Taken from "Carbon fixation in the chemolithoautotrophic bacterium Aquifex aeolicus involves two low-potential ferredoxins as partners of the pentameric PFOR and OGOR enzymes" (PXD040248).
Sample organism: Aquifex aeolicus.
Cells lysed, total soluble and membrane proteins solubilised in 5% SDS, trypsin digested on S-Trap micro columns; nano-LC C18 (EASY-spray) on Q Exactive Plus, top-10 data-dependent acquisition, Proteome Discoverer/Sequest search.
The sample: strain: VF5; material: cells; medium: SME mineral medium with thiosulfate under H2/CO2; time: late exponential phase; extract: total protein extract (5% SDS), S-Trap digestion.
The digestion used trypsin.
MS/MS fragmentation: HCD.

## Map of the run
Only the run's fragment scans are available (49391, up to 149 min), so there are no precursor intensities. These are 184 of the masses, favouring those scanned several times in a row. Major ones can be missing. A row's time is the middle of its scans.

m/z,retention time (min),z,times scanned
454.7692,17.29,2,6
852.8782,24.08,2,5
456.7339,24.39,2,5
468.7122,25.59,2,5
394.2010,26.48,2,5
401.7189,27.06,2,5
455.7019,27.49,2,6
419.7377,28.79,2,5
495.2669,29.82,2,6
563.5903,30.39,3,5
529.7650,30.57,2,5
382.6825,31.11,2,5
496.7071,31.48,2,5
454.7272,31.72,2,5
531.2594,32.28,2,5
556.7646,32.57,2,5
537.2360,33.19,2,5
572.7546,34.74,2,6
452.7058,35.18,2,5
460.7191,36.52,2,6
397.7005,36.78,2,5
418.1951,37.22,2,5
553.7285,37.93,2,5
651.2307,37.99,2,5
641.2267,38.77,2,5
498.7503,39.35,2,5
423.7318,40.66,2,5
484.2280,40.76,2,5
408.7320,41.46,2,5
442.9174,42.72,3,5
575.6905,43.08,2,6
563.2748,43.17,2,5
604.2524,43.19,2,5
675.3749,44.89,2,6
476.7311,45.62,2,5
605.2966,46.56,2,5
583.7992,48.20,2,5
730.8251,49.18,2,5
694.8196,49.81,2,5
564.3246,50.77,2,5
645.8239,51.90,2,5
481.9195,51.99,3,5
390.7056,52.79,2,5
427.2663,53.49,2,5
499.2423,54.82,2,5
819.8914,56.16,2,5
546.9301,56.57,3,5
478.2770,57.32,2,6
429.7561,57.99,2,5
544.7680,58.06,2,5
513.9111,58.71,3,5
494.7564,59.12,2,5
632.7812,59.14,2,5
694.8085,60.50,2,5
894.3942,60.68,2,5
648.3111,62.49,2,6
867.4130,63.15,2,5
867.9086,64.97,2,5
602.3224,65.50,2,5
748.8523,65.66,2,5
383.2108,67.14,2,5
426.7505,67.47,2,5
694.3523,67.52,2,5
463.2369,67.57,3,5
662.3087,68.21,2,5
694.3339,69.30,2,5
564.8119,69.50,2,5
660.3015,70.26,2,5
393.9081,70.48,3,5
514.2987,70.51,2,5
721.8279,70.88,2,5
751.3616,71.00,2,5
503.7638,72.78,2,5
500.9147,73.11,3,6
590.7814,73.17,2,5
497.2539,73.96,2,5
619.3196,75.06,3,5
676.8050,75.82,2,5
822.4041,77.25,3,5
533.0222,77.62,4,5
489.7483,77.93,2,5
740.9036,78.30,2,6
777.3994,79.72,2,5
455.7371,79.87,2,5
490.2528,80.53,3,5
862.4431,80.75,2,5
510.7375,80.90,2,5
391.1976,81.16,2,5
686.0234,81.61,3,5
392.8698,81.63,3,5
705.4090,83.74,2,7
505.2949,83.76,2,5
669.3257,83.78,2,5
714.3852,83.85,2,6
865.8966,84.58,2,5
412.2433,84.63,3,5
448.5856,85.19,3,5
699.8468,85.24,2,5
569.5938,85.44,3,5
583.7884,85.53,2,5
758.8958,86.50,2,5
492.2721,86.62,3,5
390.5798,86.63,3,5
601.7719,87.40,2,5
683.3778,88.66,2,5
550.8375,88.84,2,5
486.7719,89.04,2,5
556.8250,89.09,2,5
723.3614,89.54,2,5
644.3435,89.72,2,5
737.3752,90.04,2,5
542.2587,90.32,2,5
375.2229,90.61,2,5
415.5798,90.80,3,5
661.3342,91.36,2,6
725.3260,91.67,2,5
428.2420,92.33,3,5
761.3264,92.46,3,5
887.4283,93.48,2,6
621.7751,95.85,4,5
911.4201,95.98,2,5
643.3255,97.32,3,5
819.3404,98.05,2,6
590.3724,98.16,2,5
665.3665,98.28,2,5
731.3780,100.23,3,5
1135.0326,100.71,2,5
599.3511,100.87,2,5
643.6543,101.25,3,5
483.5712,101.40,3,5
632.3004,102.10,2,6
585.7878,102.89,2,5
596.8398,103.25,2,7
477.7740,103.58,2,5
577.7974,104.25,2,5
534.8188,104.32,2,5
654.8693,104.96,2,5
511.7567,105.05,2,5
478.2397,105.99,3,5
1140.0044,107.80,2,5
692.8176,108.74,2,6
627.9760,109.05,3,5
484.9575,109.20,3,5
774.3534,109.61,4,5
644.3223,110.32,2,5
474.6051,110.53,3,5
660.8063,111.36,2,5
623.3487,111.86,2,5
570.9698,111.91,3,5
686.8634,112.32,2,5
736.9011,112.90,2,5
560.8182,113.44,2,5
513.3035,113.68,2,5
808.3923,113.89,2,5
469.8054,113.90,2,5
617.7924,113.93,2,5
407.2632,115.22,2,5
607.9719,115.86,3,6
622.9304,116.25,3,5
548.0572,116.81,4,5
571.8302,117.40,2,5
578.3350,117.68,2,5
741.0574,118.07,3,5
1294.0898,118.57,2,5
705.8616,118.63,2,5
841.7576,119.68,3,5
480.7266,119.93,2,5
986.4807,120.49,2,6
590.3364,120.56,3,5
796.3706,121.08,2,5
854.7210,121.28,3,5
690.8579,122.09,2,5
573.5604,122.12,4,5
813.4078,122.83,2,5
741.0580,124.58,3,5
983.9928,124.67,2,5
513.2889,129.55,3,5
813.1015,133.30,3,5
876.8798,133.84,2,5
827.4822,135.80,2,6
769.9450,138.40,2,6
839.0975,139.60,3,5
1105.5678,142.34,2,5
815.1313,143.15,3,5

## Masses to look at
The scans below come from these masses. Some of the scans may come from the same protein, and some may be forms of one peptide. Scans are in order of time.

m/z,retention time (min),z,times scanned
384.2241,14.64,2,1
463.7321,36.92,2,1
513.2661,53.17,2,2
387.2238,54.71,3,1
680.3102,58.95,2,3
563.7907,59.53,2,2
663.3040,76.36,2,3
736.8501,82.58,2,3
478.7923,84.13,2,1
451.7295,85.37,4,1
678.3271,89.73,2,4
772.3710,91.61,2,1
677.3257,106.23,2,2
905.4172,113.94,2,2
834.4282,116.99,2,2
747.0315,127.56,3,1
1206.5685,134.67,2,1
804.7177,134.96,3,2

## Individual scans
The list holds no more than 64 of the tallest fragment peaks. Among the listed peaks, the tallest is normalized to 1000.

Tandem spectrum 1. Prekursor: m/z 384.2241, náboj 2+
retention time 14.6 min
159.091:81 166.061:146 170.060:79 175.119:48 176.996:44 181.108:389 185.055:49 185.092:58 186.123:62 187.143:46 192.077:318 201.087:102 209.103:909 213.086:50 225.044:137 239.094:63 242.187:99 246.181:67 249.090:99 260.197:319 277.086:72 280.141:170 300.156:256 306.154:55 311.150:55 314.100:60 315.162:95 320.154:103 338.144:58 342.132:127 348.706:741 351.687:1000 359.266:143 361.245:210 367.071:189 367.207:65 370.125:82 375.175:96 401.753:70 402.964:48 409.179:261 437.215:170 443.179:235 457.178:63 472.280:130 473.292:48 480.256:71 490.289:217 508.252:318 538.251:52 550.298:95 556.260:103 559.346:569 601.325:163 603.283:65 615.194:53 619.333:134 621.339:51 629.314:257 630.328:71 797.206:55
Peptide: AHAEVLK, confident, 99%
Protein: Phosphoglucomutase/phosphomannomutase (pmu, O66791)
Peak annotations: 181.108 a2, 209.103 b2, 242.187 y2-H2O, 260.197 y2, 280.141 b3, 300.156 int AEV, 338.144 int HAE, 348.706 y6 2+, 359.266 y3, 409.179 b4, 437.215 int HAEV, 480.256 a5, 508.252 b5, 559.346 y5, 621.339 b6

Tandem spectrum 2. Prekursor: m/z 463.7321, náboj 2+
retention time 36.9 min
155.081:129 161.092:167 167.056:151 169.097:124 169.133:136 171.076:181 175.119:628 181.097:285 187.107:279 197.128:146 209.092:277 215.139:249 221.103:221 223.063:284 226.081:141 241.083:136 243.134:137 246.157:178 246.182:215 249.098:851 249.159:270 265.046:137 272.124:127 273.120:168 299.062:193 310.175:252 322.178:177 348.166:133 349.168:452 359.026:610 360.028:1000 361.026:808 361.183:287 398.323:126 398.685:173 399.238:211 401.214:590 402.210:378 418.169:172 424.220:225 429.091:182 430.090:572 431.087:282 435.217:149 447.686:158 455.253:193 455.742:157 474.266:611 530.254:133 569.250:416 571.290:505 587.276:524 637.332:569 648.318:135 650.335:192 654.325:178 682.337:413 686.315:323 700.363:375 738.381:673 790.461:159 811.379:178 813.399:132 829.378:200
Peptide: STTYLADR, confident, 99%
Protein: Phosphoglucomutase/phosphomannomutase (pmu, O66791)
Peak annotations: 161.092 a2, 171.076 b2-H2O, 175.119 y1, 272.124 b3-H2O, 273.120 y2-NH3, 361.183 y3, 474.266 y4, 637.332 b6, 738.381 y6

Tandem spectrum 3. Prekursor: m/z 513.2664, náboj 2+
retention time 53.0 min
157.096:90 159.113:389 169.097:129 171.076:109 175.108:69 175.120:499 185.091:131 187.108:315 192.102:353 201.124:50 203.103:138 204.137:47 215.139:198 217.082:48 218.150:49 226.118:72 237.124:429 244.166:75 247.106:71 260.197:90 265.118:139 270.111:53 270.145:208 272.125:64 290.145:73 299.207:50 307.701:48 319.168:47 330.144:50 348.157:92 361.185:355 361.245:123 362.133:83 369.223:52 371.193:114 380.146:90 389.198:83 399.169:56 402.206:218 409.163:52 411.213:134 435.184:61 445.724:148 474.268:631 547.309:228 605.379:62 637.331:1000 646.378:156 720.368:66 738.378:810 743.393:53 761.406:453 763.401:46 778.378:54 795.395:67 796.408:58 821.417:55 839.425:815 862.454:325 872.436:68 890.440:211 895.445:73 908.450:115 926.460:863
Compared with scan 2, the neutral mass is about 99.07 Da heavier. The peaks in common include scan 2's y1, y3, y4 and y6.
Peptide: VSTTYLADR, confident, 99%
Protein: Phosphoglucomutase/phosphomannomutase (pmu, O66791)
Peak annotations: 159.113 a2, 169.097 b2-H2O, 175.108 int TT-CO, 175.120 y1, 185.091 int TT-H2O, 187.108 b2, 203.103 int TT, 237.124 int TY-CO, 247.106 int TY-H2O, 265.118 int TY, 270.145 b3-H2O, 290.145 y2, 319.168 y5 2+, 361.185 y3, 371.193 b4-H2O, 389.198 b4, 411.213 y7-H2O 2+, 474.268 y4, 637.331 y5, 720.368 y6-H2O, 738.378 y6, 821.417 y7-H2O, 839.425 y7, 908.450 y8-H2O, 926.460 y8

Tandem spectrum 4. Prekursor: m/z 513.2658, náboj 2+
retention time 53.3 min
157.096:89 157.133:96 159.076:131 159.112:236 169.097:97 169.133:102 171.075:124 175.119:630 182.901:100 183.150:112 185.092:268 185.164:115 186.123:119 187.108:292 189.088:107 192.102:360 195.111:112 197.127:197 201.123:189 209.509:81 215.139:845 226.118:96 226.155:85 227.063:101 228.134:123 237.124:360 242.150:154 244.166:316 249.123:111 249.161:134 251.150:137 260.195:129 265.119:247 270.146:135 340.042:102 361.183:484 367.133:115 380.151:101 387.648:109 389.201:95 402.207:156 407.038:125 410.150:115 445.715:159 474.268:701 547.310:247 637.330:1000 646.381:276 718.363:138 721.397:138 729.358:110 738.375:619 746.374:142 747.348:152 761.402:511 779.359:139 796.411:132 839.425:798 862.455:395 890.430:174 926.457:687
The same precursor as scan 3 and at about the same time. The peaks in common include scan 3's b4, y1, y3, y4, y5, y6, y7 and y8.
Peptide: VSTTYLADR, confident, 99%
Protein: Phosphoglucomutase/phosphomannomutase (pmu, O66791)
Peak annotations: 159.112 a2, 169.097 b2-H2O, 171.075 int ST-H2O, 175.119 y1, 187.108 b2, 189.088 int ST, 237.124 int TY-CO, 265.119 int TY, 270.146 b3-H2O, 361.183 y3, 389.201 b4, 474.268 y4, 637.330 y5, 738.375 y6, 839.425 y7, 926.457 y8

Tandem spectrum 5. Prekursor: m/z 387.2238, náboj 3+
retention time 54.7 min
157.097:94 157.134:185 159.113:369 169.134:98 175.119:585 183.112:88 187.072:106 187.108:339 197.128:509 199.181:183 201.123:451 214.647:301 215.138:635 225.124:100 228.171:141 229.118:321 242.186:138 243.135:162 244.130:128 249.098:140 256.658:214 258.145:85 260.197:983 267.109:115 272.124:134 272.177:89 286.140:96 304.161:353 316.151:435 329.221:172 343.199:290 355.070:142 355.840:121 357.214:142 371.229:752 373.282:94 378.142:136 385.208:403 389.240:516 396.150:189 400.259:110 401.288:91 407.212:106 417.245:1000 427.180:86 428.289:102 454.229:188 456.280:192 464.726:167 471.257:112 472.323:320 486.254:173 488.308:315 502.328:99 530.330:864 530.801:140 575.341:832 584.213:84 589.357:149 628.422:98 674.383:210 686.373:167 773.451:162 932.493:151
Peptide: VKDIESVEIK, confident, 99%
Protein: Phosphoglucomutase/phosphomannomutase (pmu, O66791)
Peak annotations: 228.171 b2, 242.186 y2-H2O, 260.197 y2, 316.151 int ESV, 343.199 b3, 357.214 int KDI, 371.229 y3-H2O, 389.240 y3, 428.289 a4, 456.280 b4, 486.254 int KDIE, 488.308 y4, 530.801 y9 2+, 575.341 y5, 686.373 y6-H2O, 932.493 y8

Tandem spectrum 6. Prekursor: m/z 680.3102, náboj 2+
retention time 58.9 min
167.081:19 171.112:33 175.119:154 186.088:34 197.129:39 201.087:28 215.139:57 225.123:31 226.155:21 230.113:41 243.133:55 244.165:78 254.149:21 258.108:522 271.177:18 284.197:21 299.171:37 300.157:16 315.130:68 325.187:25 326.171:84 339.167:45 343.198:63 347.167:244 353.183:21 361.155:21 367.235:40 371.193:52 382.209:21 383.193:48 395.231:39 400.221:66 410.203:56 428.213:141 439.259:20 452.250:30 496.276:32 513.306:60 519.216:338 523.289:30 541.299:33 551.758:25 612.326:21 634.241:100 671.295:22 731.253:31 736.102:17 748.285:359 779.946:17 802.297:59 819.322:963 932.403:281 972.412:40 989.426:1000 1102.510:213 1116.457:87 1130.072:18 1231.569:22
Peptide: GAELGIANDGDGDR, confident, 99%
Protein: Phosphoglucomutase/phosphomannomutase (pmu, O66791)
Peak annotations: 171.112 int LG, 175.119 y1, 186.088 int AN, 201.087 int AE, 215.139 int EL-CO, 225.123 int EL-H2O, 230.113 a3, 243.133 int EL, 258.108 b3, 284.197 int LGI, 299.171 int IAN, 300.157 int ELG, 343.198 a4, 347.167 y3, 353.183 b4-H2O, 371.193 b4, 400.221 a5, 410.203 b5-H2O, 428.213 b5, 513.306 a6, 519.216 y5, 523.289 b6-H2O, 541.299 b6, 551.758 y11 2+, 634.241 y6, 731.253 y7-NH3, 748.285 y7, 802.297 y8-NH3, 819.322 y8, 932.403 y9, 989.426 y10, 1102.510 y11

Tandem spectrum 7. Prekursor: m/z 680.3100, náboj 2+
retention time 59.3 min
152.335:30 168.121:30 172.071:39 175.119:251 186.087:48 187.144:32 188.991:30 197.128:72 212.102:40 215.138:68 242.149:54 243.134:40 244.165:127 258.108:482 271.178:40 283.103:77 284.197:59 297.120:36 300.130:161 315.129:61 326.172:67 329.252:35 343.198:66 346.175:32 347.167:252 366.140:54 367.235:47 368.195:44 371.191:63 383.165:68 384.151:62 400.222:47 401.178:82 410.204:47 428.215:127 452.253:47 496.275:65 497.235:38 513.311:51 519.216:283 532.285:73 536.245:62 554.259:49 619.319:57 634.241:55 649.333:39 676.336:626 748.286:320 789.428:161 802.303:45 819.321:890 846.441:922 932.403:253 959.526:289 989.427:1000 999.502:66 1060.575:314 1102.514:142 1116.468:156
The same precursor as scan 6 and at about the same time. Shared peaks include scan 6's y3, y5, y6, y7, y8, y9, y10 and y11.
Peptide: GAELGIANDGDGDR, confident, 99%
Protein: Phosphoglucomutase/phosphomannomutase (pmu, O66791)
Peak annotations: 175.119 y1, 186.087 int AN, 215.138 int EL-CO, 242.149 int GIA, 243.134 int EL, 258.108 b3, 284.197 int LGI, 343.198 a4, 347.167 y3, 371.191 b4, 410.204 b5-H2O, 428.215 b5, 519.216 y5, 634.241 y6, 748.286 y7, 802.303 y8-NH3, 819.321 y8, 932.403 y9, 989.427 y10, 1102.514 y11

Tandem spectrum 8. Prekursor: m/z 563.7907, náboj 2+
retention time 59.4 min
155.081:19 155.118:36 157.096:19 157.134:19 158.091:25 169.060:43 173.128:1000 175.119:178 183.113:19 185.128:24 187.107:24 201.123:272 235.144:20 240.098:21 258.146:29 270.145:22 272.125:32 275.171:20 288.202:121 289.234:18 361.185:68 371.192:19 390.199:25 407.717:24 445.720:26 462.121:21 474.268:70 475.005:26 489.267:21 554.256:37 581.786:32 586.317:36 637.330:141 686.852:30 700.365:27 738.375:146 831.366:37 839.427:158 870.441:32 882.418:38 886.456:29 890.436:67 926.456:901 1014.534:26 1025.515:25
Against scan 3, the neutral mass is about 101.05 Da heavier. Shared peaks include scan 3's y1, y3, y4, y5, y6, y7 and y8.
Peptide: TVSTTYLADR, confident, 99%
Protein: Phosphoglucomutase/phosphomannomutase (pmu, O66791)
Peak annotations: 157.134 int LA-CO, 158.091 y1-NH3, 173.128 a2, 175.119 y1, 183.113 b2-H2O, 185.128 int LA, 187.107 int VS, 201.123 b2, 270.145 b3-H2O, 361.185 y3, 371.192 b4-H2O, 474.268 y4, 637.330 y5, 738.375 y6, 839.427 y7, 926.456 y8

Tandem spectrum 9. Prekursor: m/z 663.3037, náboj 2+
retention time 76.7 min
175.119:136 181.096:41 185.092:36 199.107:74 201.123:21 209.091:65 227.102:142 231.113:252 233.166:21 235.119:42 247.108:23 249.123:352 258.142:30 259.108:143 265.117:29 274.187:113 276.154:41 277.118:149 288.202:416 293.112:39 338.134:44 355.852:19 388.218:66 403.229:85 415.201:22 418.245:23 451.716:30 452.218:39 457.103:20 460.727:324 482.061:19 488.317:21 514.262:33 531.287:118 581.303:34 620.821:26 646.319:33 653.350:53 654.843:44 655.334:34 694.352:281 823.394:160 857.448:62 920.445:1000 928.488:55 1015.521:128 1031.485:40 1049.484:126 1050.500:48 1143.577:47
Peptide: EFEPEYQEVR, confident, 99%
Protein: Phosphoglucomutase/phosphomannomutase (pmu, O66791)
Peak annotations: 175.119 y1, 199.107 int EP-CO, 209.091 int EP-H2O, 227.102 int EP, 249.123 a2, 259.108 b2-H2O, 265.117 int EY-CO, 274.187 y2, 277.118 b2, 293.112 int EY, 403.229 y3, 451.716 y7-H2O 2+, 452.218 y7-NH3 2+, 460.727 y7 2+, 514.262 y4-NH3, 531.287 y4, 694.352 y5, 823.394 y6, 920.445 y7, 1031.485 y8-H2O, 1049.484 y8

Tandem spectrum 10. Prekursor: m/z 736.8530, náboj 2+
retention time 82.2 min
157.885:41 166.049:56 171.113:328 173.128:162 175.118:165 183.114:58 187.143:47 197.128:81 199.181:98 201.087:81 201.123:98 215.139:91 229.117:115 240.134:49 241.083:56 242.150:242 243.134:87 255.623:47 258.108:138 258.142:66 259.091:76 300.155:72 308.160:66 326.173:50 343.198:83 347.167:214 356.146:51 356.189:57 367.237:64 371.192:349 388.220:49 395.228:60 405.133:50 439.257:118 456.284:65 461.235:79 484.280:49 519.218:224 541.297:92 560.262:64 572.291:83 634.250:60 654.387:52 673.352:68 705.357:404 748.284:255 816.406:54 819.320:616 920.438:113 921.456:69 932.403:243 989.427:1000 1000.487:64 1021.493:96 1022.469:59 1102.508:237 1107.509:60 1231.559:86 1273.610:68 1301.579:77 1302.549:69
Against scan 6, this peptide measures about 113.09 Da heavier. Shared peaks include that scan's y3, y5, y6, y7, y8, y9, y10 and y11. Shifted by that mass: scan 6's b3 to 371.192 (b4 here), b4 to 484.280 (b5 here), b5 to 541.297 (b6 here), b6 to 654.387 (b7 here).
Peptide: LGAELGIANDGDGDR, confident, 99%
Protein: Phosphoglucomutase/phosphomannomutase (pmu, O66791)
Peak annotations: 171.113 b2, 175.118 y1, 201.087 int AE, 215.139 int EL-CO, 242.150 b3, 243.134 int EL, 258.108 int GAE, 300.155 int ELG, 343.198 a4, 347.167 y3, 371.192 b4, 456.284 a5, 484.280 b5, 519.218 y5, 541.297 b6, 634.250 y6, 654.387 b7, 748.284 y7, 819.320 y8, 932.403 y9, 989.427 y10, 1102.508 y11, 1231.559 y12

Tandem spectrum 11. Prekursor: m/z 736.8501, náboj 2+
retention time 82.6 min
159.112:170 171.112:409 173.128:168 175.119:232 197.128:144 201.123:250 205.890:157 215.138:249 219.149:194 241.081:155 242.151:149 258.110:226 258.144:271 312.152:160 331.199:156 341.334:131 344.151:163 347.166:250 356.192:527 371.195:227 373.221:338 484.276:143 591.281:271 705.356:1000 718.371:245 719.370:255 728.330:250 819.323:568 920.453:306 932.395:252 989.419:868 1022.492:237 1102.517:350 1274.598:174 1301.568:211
Same precursor as scan 10 and at about the same time. Recurring here: that scan's b4, b5, y1, y3, y8, y9, y10 and y11.
Peptide: LGAELGIANDGDGDR, confident, 99%
Protein: Phosphoglucomutase/phosphomannomutase (pmu, O66791)
Peak annotations: 171.112 b2, 175.119 y1, 242.151 b3, 258.110 int GAE, 347.166 y3, 356.192 int GIAN, 371.195 b4, 484.276 b5, 728.330 precursor-NH3 2+, 819.323 y8, 932.395 y9, 989.419 y10, 1102.517 y11

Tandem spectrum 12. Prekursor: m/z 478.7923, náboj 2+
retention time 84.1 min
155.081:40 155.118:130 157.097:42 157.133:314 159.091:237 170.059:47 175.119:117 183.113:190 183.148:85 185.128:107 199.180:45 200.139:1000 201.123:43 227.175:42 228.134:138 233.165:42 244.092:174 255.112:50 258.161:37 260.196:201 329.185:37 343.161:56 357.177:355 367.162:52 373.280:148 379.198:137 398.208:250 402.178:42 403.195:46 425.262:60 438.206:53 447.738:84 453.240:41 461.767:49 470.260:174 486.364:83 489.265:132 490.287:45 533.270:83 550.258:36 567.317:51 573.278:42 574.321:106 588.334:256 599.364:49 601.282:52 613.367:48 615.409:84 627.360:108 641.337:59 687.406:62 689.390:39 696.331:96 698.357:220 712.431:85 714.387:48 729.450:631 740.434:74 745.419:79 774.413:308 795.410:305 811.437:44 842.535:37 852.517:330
Peptide: NINEIILK, confident, 99%
Protein: Phosphoglucomutase/phosphomannomutase (pmu, O66791)
Peak annotations: 200.139 a2, 228.134 b2, 260.196 y2, 357.177 int INE, 373.280 y3, 470.260 int INEI, 486.364 y4, 615.409 y5, 729.450 y6, 842.535 y7

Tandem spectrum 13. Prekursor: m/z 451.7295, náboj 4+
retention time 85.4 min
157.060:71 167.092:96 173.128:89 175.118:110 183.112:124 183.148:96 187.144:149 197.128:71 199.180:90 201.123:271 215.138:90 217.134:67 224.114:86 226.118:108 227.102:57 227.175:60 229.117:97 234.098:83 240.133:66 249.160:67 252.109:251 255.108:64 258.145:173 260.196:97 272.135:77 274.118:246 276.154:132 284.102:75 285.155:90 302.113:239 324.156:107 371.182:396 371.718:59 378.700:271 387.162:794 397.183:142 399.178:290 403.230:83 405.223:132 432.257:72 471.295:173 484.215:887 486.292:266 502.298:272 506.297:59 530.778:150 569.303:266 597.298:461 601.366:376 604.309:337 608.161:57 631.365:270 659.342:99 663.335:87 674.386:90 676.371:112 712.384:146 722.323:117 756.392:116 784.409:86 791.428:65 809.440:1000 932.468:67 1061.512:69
Peptide: DRDPLFGGHPPEPIEK, confident, 99%
Protein: Phosphoglucomutase/phosphomannomutase (pmu, O66791)
Peak annotations: 227.102 int PE, 234.098 b4-NH3 2+, 252.109 int GGH, 255.108 b2-NH3, 258.145 y2-H2O, 272.135 b2, 276.154 y2, 324.156 int PPE, 387.162 b3, 399.178 int FGGH, 405.223 y7 2+, 484.215 b4, 486.292 y4, 530.778 y10 2+, 569.303 a5, 597.298 b5, 604.309 y11 2+, 663.335 int PPEPIE, 712.384 y6, 791.428 y7-H2O, 809.440 y7

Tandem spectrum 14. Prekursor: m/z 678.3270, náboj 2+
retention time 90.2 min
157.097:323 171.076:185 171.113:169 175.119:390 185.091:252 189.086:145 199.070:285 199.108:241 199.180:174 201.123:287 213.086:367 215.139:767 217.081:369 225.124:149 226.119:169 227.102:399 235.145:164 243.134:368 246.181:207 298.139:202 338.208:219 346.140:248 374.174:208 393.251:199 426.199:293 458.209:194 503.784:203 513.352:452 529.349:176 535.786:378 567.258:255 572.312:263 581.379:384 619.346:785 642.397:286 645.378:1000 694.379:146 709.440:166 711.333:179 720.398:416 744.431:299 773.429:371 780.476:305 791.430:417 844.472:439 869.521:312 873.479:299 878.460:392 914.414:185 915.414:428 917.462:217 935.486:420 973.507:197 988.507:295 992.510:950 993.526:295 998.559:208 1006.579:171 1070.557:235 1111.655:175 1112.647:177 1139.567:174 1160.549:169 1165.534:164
Peptide: ESFGGSATPEFVK, confident, 99%
Protein: Phosphoglucomutase/phosphomannomutase (pmu, O66791)
Peak annotations: 189.086 a2, 199.070 b2-H2O, 217.081 b2, 246.181 y2, 346.140 b3-H2O, 374.174 int PEF, 393.251 y3, 619.346 y5, 720.398 y6, 773.429 y7-H2O, 791.430 y7, 878.460 y8, 917.462 y9-H2O, 935.486 y9, 992.510 y10, 1139.567 y11

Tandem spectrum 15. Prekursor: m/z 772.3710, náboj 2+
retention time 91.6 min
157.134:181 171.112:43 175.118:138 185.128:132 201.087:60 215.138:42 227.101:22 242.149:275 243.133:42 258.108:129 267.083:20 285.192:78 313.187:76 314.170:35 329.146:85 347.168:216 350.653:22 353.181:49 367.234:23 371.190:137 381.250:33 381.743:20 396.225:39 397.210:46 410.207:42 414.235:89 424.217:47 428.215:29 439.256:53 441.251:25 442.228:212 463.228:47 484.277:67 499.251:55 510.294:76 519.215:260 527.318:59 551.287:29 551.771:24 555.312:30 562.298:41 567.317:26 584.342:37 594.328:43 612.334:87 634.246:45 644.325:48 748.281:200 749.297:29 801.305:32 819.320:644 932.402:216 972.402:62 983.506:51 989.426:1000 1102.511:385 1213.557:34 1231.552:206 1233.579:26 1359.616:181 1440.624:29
Compared with scan 10, this peptide measures about 71.04 Da heavier. The peaks in common include that scan's y5, y6, y7, y8, y9, y10, y11 and y12. Moved by the same mass: that scan's b2 to 242.149 (b3 here), b3 to 313.187 (b4 here), b4 to 442.228 (b5 here), b5 to 555.312 (b6 here), b6 to 612.334 (b7 here).
Peptide: ALGAELGIANDGDGDR, confident, 99%
Protein: Phosphoglucomutase/phosphomannomutase (pmu, O66791)
Peak annotations: 157.134 a2, 171.112 int LG, 175.118 y1, 185.128 b2, 201.087 int AE, 215.138 int EL-CO, 242.149 b3, 243.133 int EL, 258.108 int GAE, 285.192 a4, 313.187 b4, 314.170 int AEL, 347.168 y3, 371.190 int LGAE, 414.235 a5, 424.217 b5-H2O, 442.228 b5, 519.215 y5, 527.318 a6, 555.312 b6, 584.342 a7, 594.328 b7-H2O, 612.334 b7, 634.246 y6, 748.281 y7, 801.305 y8-H2O, 819.320 y8, 932.402 y9, 972.402 y10-NH3, 989.426 y10, 1102.511 y11, 1231.552 y12, 1359.616 y14

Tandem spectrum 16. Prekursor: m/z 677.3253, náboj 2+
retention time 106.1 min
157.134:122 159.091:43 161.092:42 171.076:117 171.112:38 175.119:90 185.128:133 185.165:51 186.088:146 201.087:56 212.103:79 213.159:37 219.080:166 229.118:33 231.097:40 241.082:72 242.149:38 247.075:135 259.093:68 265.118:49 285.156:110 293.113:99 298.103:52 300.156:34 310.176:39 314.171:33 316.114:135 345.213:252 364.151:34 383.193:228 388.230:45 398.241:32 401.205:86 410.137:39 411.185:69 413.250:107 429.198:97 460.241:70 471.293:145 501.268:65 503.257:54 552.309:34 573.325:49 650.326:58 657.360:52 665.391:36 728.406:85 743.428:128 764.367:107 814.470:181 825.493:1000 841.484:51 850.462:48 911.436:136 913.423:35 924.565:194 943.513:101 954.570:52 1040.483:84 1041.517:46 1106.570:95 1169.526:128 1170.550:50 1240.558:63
Peptide: IAEEFNFDNVR, confident, 99%
Protein: Phosphoglucomutase/phosphomannomutase (pmu, O66791)
Peak annotations: 157.134 a2, 175.119 y1, 185.128 b2, 314.171 b3, 388.230 y3, 503.257 y4, 650.326 y5, 764.367 y6, 911.436 y7, 1040.483 y8, 1169.526 y9, 1240.558 y10

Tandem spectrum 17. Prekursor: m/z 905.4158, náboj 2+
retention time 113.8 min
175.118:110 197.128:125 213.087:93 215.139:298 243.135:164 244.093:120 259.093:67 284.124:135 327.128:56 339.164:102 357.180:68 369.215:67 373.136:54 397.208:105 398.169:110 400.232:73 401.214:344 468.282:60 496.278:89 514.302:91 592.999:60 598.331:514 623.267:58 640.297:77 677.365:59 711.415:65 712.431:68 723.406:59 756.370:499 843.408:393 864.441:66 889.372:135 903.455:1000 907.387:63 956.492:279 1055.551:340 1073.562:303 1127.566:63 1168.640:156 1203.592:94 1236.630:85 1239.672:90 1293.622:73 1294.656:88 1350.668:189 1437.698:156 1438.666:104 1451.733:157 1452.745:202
Peptide: GGEESGGYGIPEYLPER, confident, 99%
Protein: Phosphoglucomutase/phosphomannomutase (pmu, O66791)
Peak annotations: 175.118 y1, 244.093 b3, 259.093 int EE, 373.136 b4, 397.208 int GIPE, 401.214 y3, 514.302 y4, 677.365 y5, 889.372 b10-H2O, 903.455 y7, 907.387 b10, 1055.551 y9-H2O, 1073.562 y9, 1236.630 y10, 1350.668 y12, 1437.698 y13

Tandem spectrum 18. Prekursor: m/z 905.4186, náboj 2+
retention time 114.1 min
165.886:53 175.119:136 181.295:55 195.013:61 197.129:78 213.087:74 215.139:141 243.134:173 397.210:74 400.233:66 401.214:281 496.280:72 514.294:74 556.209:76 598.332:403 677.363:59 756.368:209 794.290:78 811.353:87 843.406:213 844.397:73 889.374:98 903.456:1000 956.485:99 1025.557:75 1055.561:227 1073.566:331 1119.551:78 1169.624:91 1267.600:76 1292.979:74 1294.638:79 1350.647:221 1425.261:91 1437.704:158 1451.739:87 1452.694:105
Same precursor as scan 17 and at about the same time. Shared peaks include scan 17's y1, y3, y4, y5, y7, y9, y12 and y13.
Peptide: GGEESGGYGIPEYLPER, confident, 99%
Protein: Phosphoglucomutase/phosphomannomutase (pmu, O66791)
Peak annotations: 175.119 y1, 397.210 int GIPE, 401.214 y3, 496.280 y4-H2O, 514.294 y4, 556.209 b7-H2O, 677.363 y5, 794.290 b9, 889.374 b10-H2O, 903.456 y7, 1055.561 y9-H2O, 1073.566 y9, 1350.647 y12, 1437.704 y13

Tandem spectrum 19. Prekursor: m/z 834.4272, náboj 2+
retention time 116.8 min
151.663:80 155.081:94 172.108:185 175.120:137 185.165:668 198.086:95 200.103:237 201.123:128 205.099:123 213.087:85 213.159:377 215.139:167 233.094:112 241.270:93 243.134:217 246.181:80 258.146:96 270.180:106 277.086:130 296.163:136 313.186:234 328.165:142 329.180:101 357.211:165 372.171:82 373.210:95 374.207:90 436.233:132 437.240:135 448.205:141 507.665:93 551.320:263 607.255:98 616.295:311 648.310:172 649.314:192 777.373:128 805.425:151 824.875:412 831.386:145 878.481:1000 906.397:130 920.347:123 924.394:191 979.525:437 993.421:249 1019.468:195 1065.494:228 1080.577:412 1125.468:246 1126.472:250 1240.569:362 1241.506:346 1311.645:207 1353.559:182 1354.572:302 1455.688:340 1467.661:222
Peptide: LVGSAC[Carbamidomethyl]TTPMVSFAVK, confident, 99%
Protein: Phosphoglucomutase/phosphomannomutase (pmu, O66791)
Peak annotations: 185.165 a2, 213.159 b2, 246.181 y2, 270.180 b3, 357.211 b4, 551.320 y5, 878.481 y8, 979.525 y9, 1080.577 y10, 1311.645 y12, 1455.688 y14

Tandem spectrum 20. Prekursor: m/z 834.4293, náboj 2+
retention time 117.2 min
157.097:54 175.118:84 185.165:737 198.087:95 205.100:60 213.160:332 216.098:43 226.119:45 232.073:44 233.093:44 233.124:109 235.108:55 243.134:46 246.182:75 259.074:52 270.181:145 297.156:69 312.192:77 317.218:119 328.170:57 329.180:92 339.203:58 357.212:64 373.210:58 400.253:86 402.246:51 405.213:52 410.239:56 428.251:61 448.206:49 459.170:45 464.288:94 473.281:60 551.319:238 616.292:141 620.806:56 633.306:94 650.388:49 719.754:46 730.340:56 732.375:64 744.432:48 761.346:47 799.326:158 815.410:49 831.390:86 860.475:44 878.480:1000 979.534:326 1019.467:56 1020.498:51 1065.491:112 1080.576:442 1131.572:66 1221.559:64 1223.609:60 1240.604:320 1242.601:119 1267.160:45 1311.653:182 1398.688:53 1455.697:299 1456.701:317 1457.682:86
Same precursor as scan 19 and at about the same time. Recurring here: that scan's b4, y2, y5, y8, y9, y10, y12 and y14.
Peptide: LVGSAC[Carbamidomethyl]TTPMVSFAVK, confident, 99%
Protein: Phosphoglucomutase/phosphomannomutase (pmu, O66791)
Peak annotations: 157.097 int VG, 185.165 a2, 198.087 int GSA-H2O, 213.160 b2, 216.098 int GSA, 232.073 int AC[Carbamidomethyl], 235.108 int SF, 246.182 y2, 270.181 b3, 317.218 y3, 328.170 int PMV, 339.203 b4-H2O, 357.212 b4, 400.253 a5, 405.213 int VSFA, 410.239 b5-H2O, 428.251 b5, 464.288 y4, 551.319 y5, 620.806 y11 2+, 633.306 int PMVSFA, 650.388 y6, 860.475 y8-H2O, 878.480 y8, 979.534 y9, 1080.576 y10, 1240.604 y11, 1311.653 y12, 1398.688 y13, 1455.697 y14, 1456.701 y14 iso1

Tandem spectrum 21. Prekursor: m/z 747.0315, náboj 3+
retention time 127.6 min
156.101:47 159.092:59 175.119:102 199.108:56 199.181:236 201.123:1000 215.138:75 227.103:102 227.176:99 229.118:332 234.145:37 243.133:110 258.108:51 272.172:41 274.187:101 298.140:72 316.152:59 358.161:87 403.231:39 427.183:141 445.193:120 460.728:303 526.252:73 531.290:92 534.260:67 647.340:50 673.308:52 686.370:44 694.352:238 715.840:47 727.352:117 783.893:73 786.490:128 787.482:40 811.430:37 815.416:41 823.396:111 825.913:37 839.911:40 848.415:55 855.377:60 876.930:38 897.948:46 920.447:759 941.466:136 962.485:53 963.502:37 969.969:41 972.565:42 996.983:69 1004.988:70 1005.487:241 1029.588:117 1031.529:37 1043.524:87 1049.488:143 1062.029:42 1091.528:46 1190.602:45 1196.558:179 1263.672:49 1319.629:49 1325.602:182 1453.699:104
Compared with scan 9, this peptide measures about 913.48 Da heavier. Shared peaks include that scan's y2, y3, y4, y5, y6, y7, y7 2+ and y8. Shifted by that mass: that scan's b2 to 1190.602 (b10 here).
Peptide: DIESVEIKEFEPEYQEVR, confident, 99%
Protein: Phosphoglucomutase/phosphomannomutase (pmu, O66791)
Peak annotations: 175.119 y1, 199.108 int EP-CO, 201.123 a2, 215.138 int IE-CO, 227.103 int EP, 229.118 b2, 243.133 int IE, 258.108 int QE, 274.187 y2, 298.140 int ESV-H2O, 316.152 int ESV, 358.161 b3, 403.231 y3, 427.183 b4-H2O, 445.193 b4, 460.728 y7 2+, 526.252 b5-H2O, 531.290 y4, 534.260 int KEFE, 673.308 b6, 694.352 y5, 727.352 y11 2+, 783.893 y12 2+, 823.396 y6, 848.415 y13 2+, 897.948 y14 2+, 920.447 y7, 941.466 y15 2+, 996.983 y16-H2O 2+, 1043.524 b9, 1049.488 y8, 1190.602 b10, 1196.558 y9, 1319.629 b11, 1325.602 y10, 1453.699 y11

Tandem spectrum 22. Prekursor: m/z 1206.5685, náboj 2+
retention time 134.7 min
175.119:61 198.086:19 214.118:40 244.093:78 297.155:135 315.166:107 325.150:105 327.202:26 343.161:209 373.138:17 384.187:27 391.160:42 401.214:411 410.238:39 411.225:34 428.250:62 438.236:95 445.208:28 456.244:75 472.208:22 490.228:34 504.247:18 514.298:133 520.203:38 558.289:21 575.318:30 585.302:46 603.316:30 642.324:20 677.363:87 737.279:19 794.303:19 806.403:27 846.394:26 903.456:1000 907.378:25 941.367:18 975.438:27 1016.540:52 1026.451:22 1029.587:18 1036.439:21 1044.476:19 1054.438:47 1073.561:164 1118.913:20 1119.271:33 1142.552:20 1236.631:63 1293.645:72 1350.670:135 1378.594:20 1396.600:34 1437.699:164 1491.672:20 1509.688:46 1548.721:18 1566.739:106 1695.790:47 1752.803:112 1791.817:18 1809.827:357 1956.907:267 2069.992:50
Against scan 18, this peptide measures about 602.30 Da heavier. Recurring here: that scan's y1, y3, y4, y5, y7, y9, y12 and y13. Shifted by that mass: that scan's b9 to 1396.600 (b15 here).
Peptide: EGGVIFGGEESGGYGIPEYLPER, confident, 99%
Protein: Phosphoglucomutase/phosphomannomutase (pmu, O66791)
Peak annotations: 175.119 y1, 214.118 int GGV, 244.093 b3, 315.166 a4, 325.150 b4-H2O, 327.202 int GGVI, 343.161 b4, 373.138 int GGEE, 384.187 y3-NH3, 391.160 int FGGE, 401.214 y3, 428.250 a5, 438.236 b5-H2O, 456.244 b5, 514.298 y4, 575.318 a6, 585.302 b6-H2O, 603.316 b6, 642.324 b7-H2O, 677.363 y5, 806.403 y6, 846.394 b9, 903.456 y7, 975.438 b10, 1016.540 y8, 1073.561 y9, 1236.631 y10, 1293.645 y11, 1350.670 y12, 1378.594 b15-H2O, 1396.600 b15, 1437.699 y13, 1491.672 b16-H2O, 1509.688 b16, 1548.721 y14-H2O, 1566.739 y14, 1695.790 y15, 1752.803 y16, 1791.817 y17-H2O, 1809.827 y17, 1956.907 y18, 2069.992 y19

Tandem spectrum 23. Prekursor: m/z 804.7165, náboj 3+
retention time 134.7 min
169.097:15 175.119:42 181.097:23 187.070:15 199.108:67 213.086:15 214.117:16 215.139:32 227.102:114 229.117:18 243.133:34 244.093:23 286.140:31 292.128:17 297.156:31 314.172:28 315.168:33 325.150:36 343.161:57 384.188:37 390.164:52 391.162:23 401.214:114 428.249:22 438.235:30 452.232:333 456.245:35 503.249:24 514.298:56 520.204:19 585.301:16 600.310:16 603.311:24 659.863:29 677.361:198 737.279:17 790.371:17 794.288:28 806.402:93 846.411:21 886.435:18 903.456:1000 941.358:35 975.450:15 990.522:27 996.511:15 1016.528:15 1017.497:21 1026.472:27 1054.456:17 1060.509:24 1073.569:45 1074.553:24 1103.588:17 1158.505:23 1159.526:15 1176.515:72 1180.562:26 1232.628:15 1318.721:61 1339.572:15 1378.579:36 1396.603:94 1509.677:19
The same neutral mass as scan 22, at another charge and at about the same time. The peaks in common include scan 22's y1, y3, y4, y5, y6, y7, y8 and y9.
Peptide: EGGVIFGGEESGGYGIPEYLPER, confident, 99%
Protein: Phosphoglucomutase/phosphomannomutase (pmu, O66791)
Peak annotations: 175.119 y1, 187.070 b2, 199.108 int PE-CO, 214.117 int GGV, 227.102 int PE, 244.093 b3, 315.168 a4, 325.150 b4-H2O, 343.161 b4, 384.188 y3-NH3, 390.164 int PEY, 391.162 int FGGE, 401.214 y3, 428.249 a5, 438.235 b5-H2O, 452.232 y7 2+, 456.245 b5, 503.249 int IPEY, 514.298 y4, 585.301 b6-H2O, 603.311 b6, 677.361 y5, 806.402 y6, 886.435 y7-NH3, 903.456 y7, 975.450 b10, 1016.528 y8, 1073.569 y9, 1158.505 b13-H2O, 1176.515 b13, 1339.572 b14, 1378.579 b15-H2O, 1396.603 b15, 1509.677 b16

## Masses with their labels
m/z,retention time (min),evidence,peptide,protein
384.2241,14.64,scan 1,AHAEVLK,pmu
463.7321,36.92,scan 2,STTYLADR,pmu
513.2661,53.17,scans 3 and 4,VSTTYLADR,pmu
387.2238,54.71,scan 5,VKDIESVEIK,pmu
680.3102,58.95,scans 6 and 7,GAELGIANDGDGDR,pmu
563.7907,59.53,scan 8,TVSTTYLADR,pmu
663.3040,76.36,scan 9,EFEPEYQEVR,pmu
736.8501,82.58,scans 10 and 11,LGAELGIANDGDGDR,pmu
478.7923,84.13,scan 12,NINEIILK,pmu
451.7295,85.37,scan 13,DRDPLFGGHPPEPIEK,pmu
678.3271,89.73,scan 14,ESFGGSATPEFVK,pmu
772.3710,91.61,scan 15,ALGAELGIANDGDGDR,pmu
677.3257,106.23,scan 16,IAEEFNFDNVR,pmu
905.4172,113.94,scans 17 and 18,GGEESGGYGIPEYLPER,pmu
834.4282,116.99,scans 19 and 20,LVGSAC[Carbamidomethyl]TTPMVSFAVK,pmu
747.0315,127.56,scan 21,DIESVEIKEFEPEYQEVR,pmu
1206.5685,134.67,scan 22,EGGVIFGGEESGGYGIPEYLPER,pmu
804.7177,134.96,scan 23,EGGVIFGGEESGGYGIPEYLPER,pmu

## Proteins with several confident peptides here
- Scans 1, 2, 3, 4, 5, 6, 7, 8, 9, 10, 11, 12, 13, 14, 15, 16, 17, 18, 19, 20, 21, 22 and 23: 17 peptides of Phosphoglucomutase/phosphomannomutase (pmu, O66791). These scans cover residues 54-64, 69-75, 112-127, 153-165, 171-190, 243-258, 269-284, 321-330 and 348-378 of its 499 residues.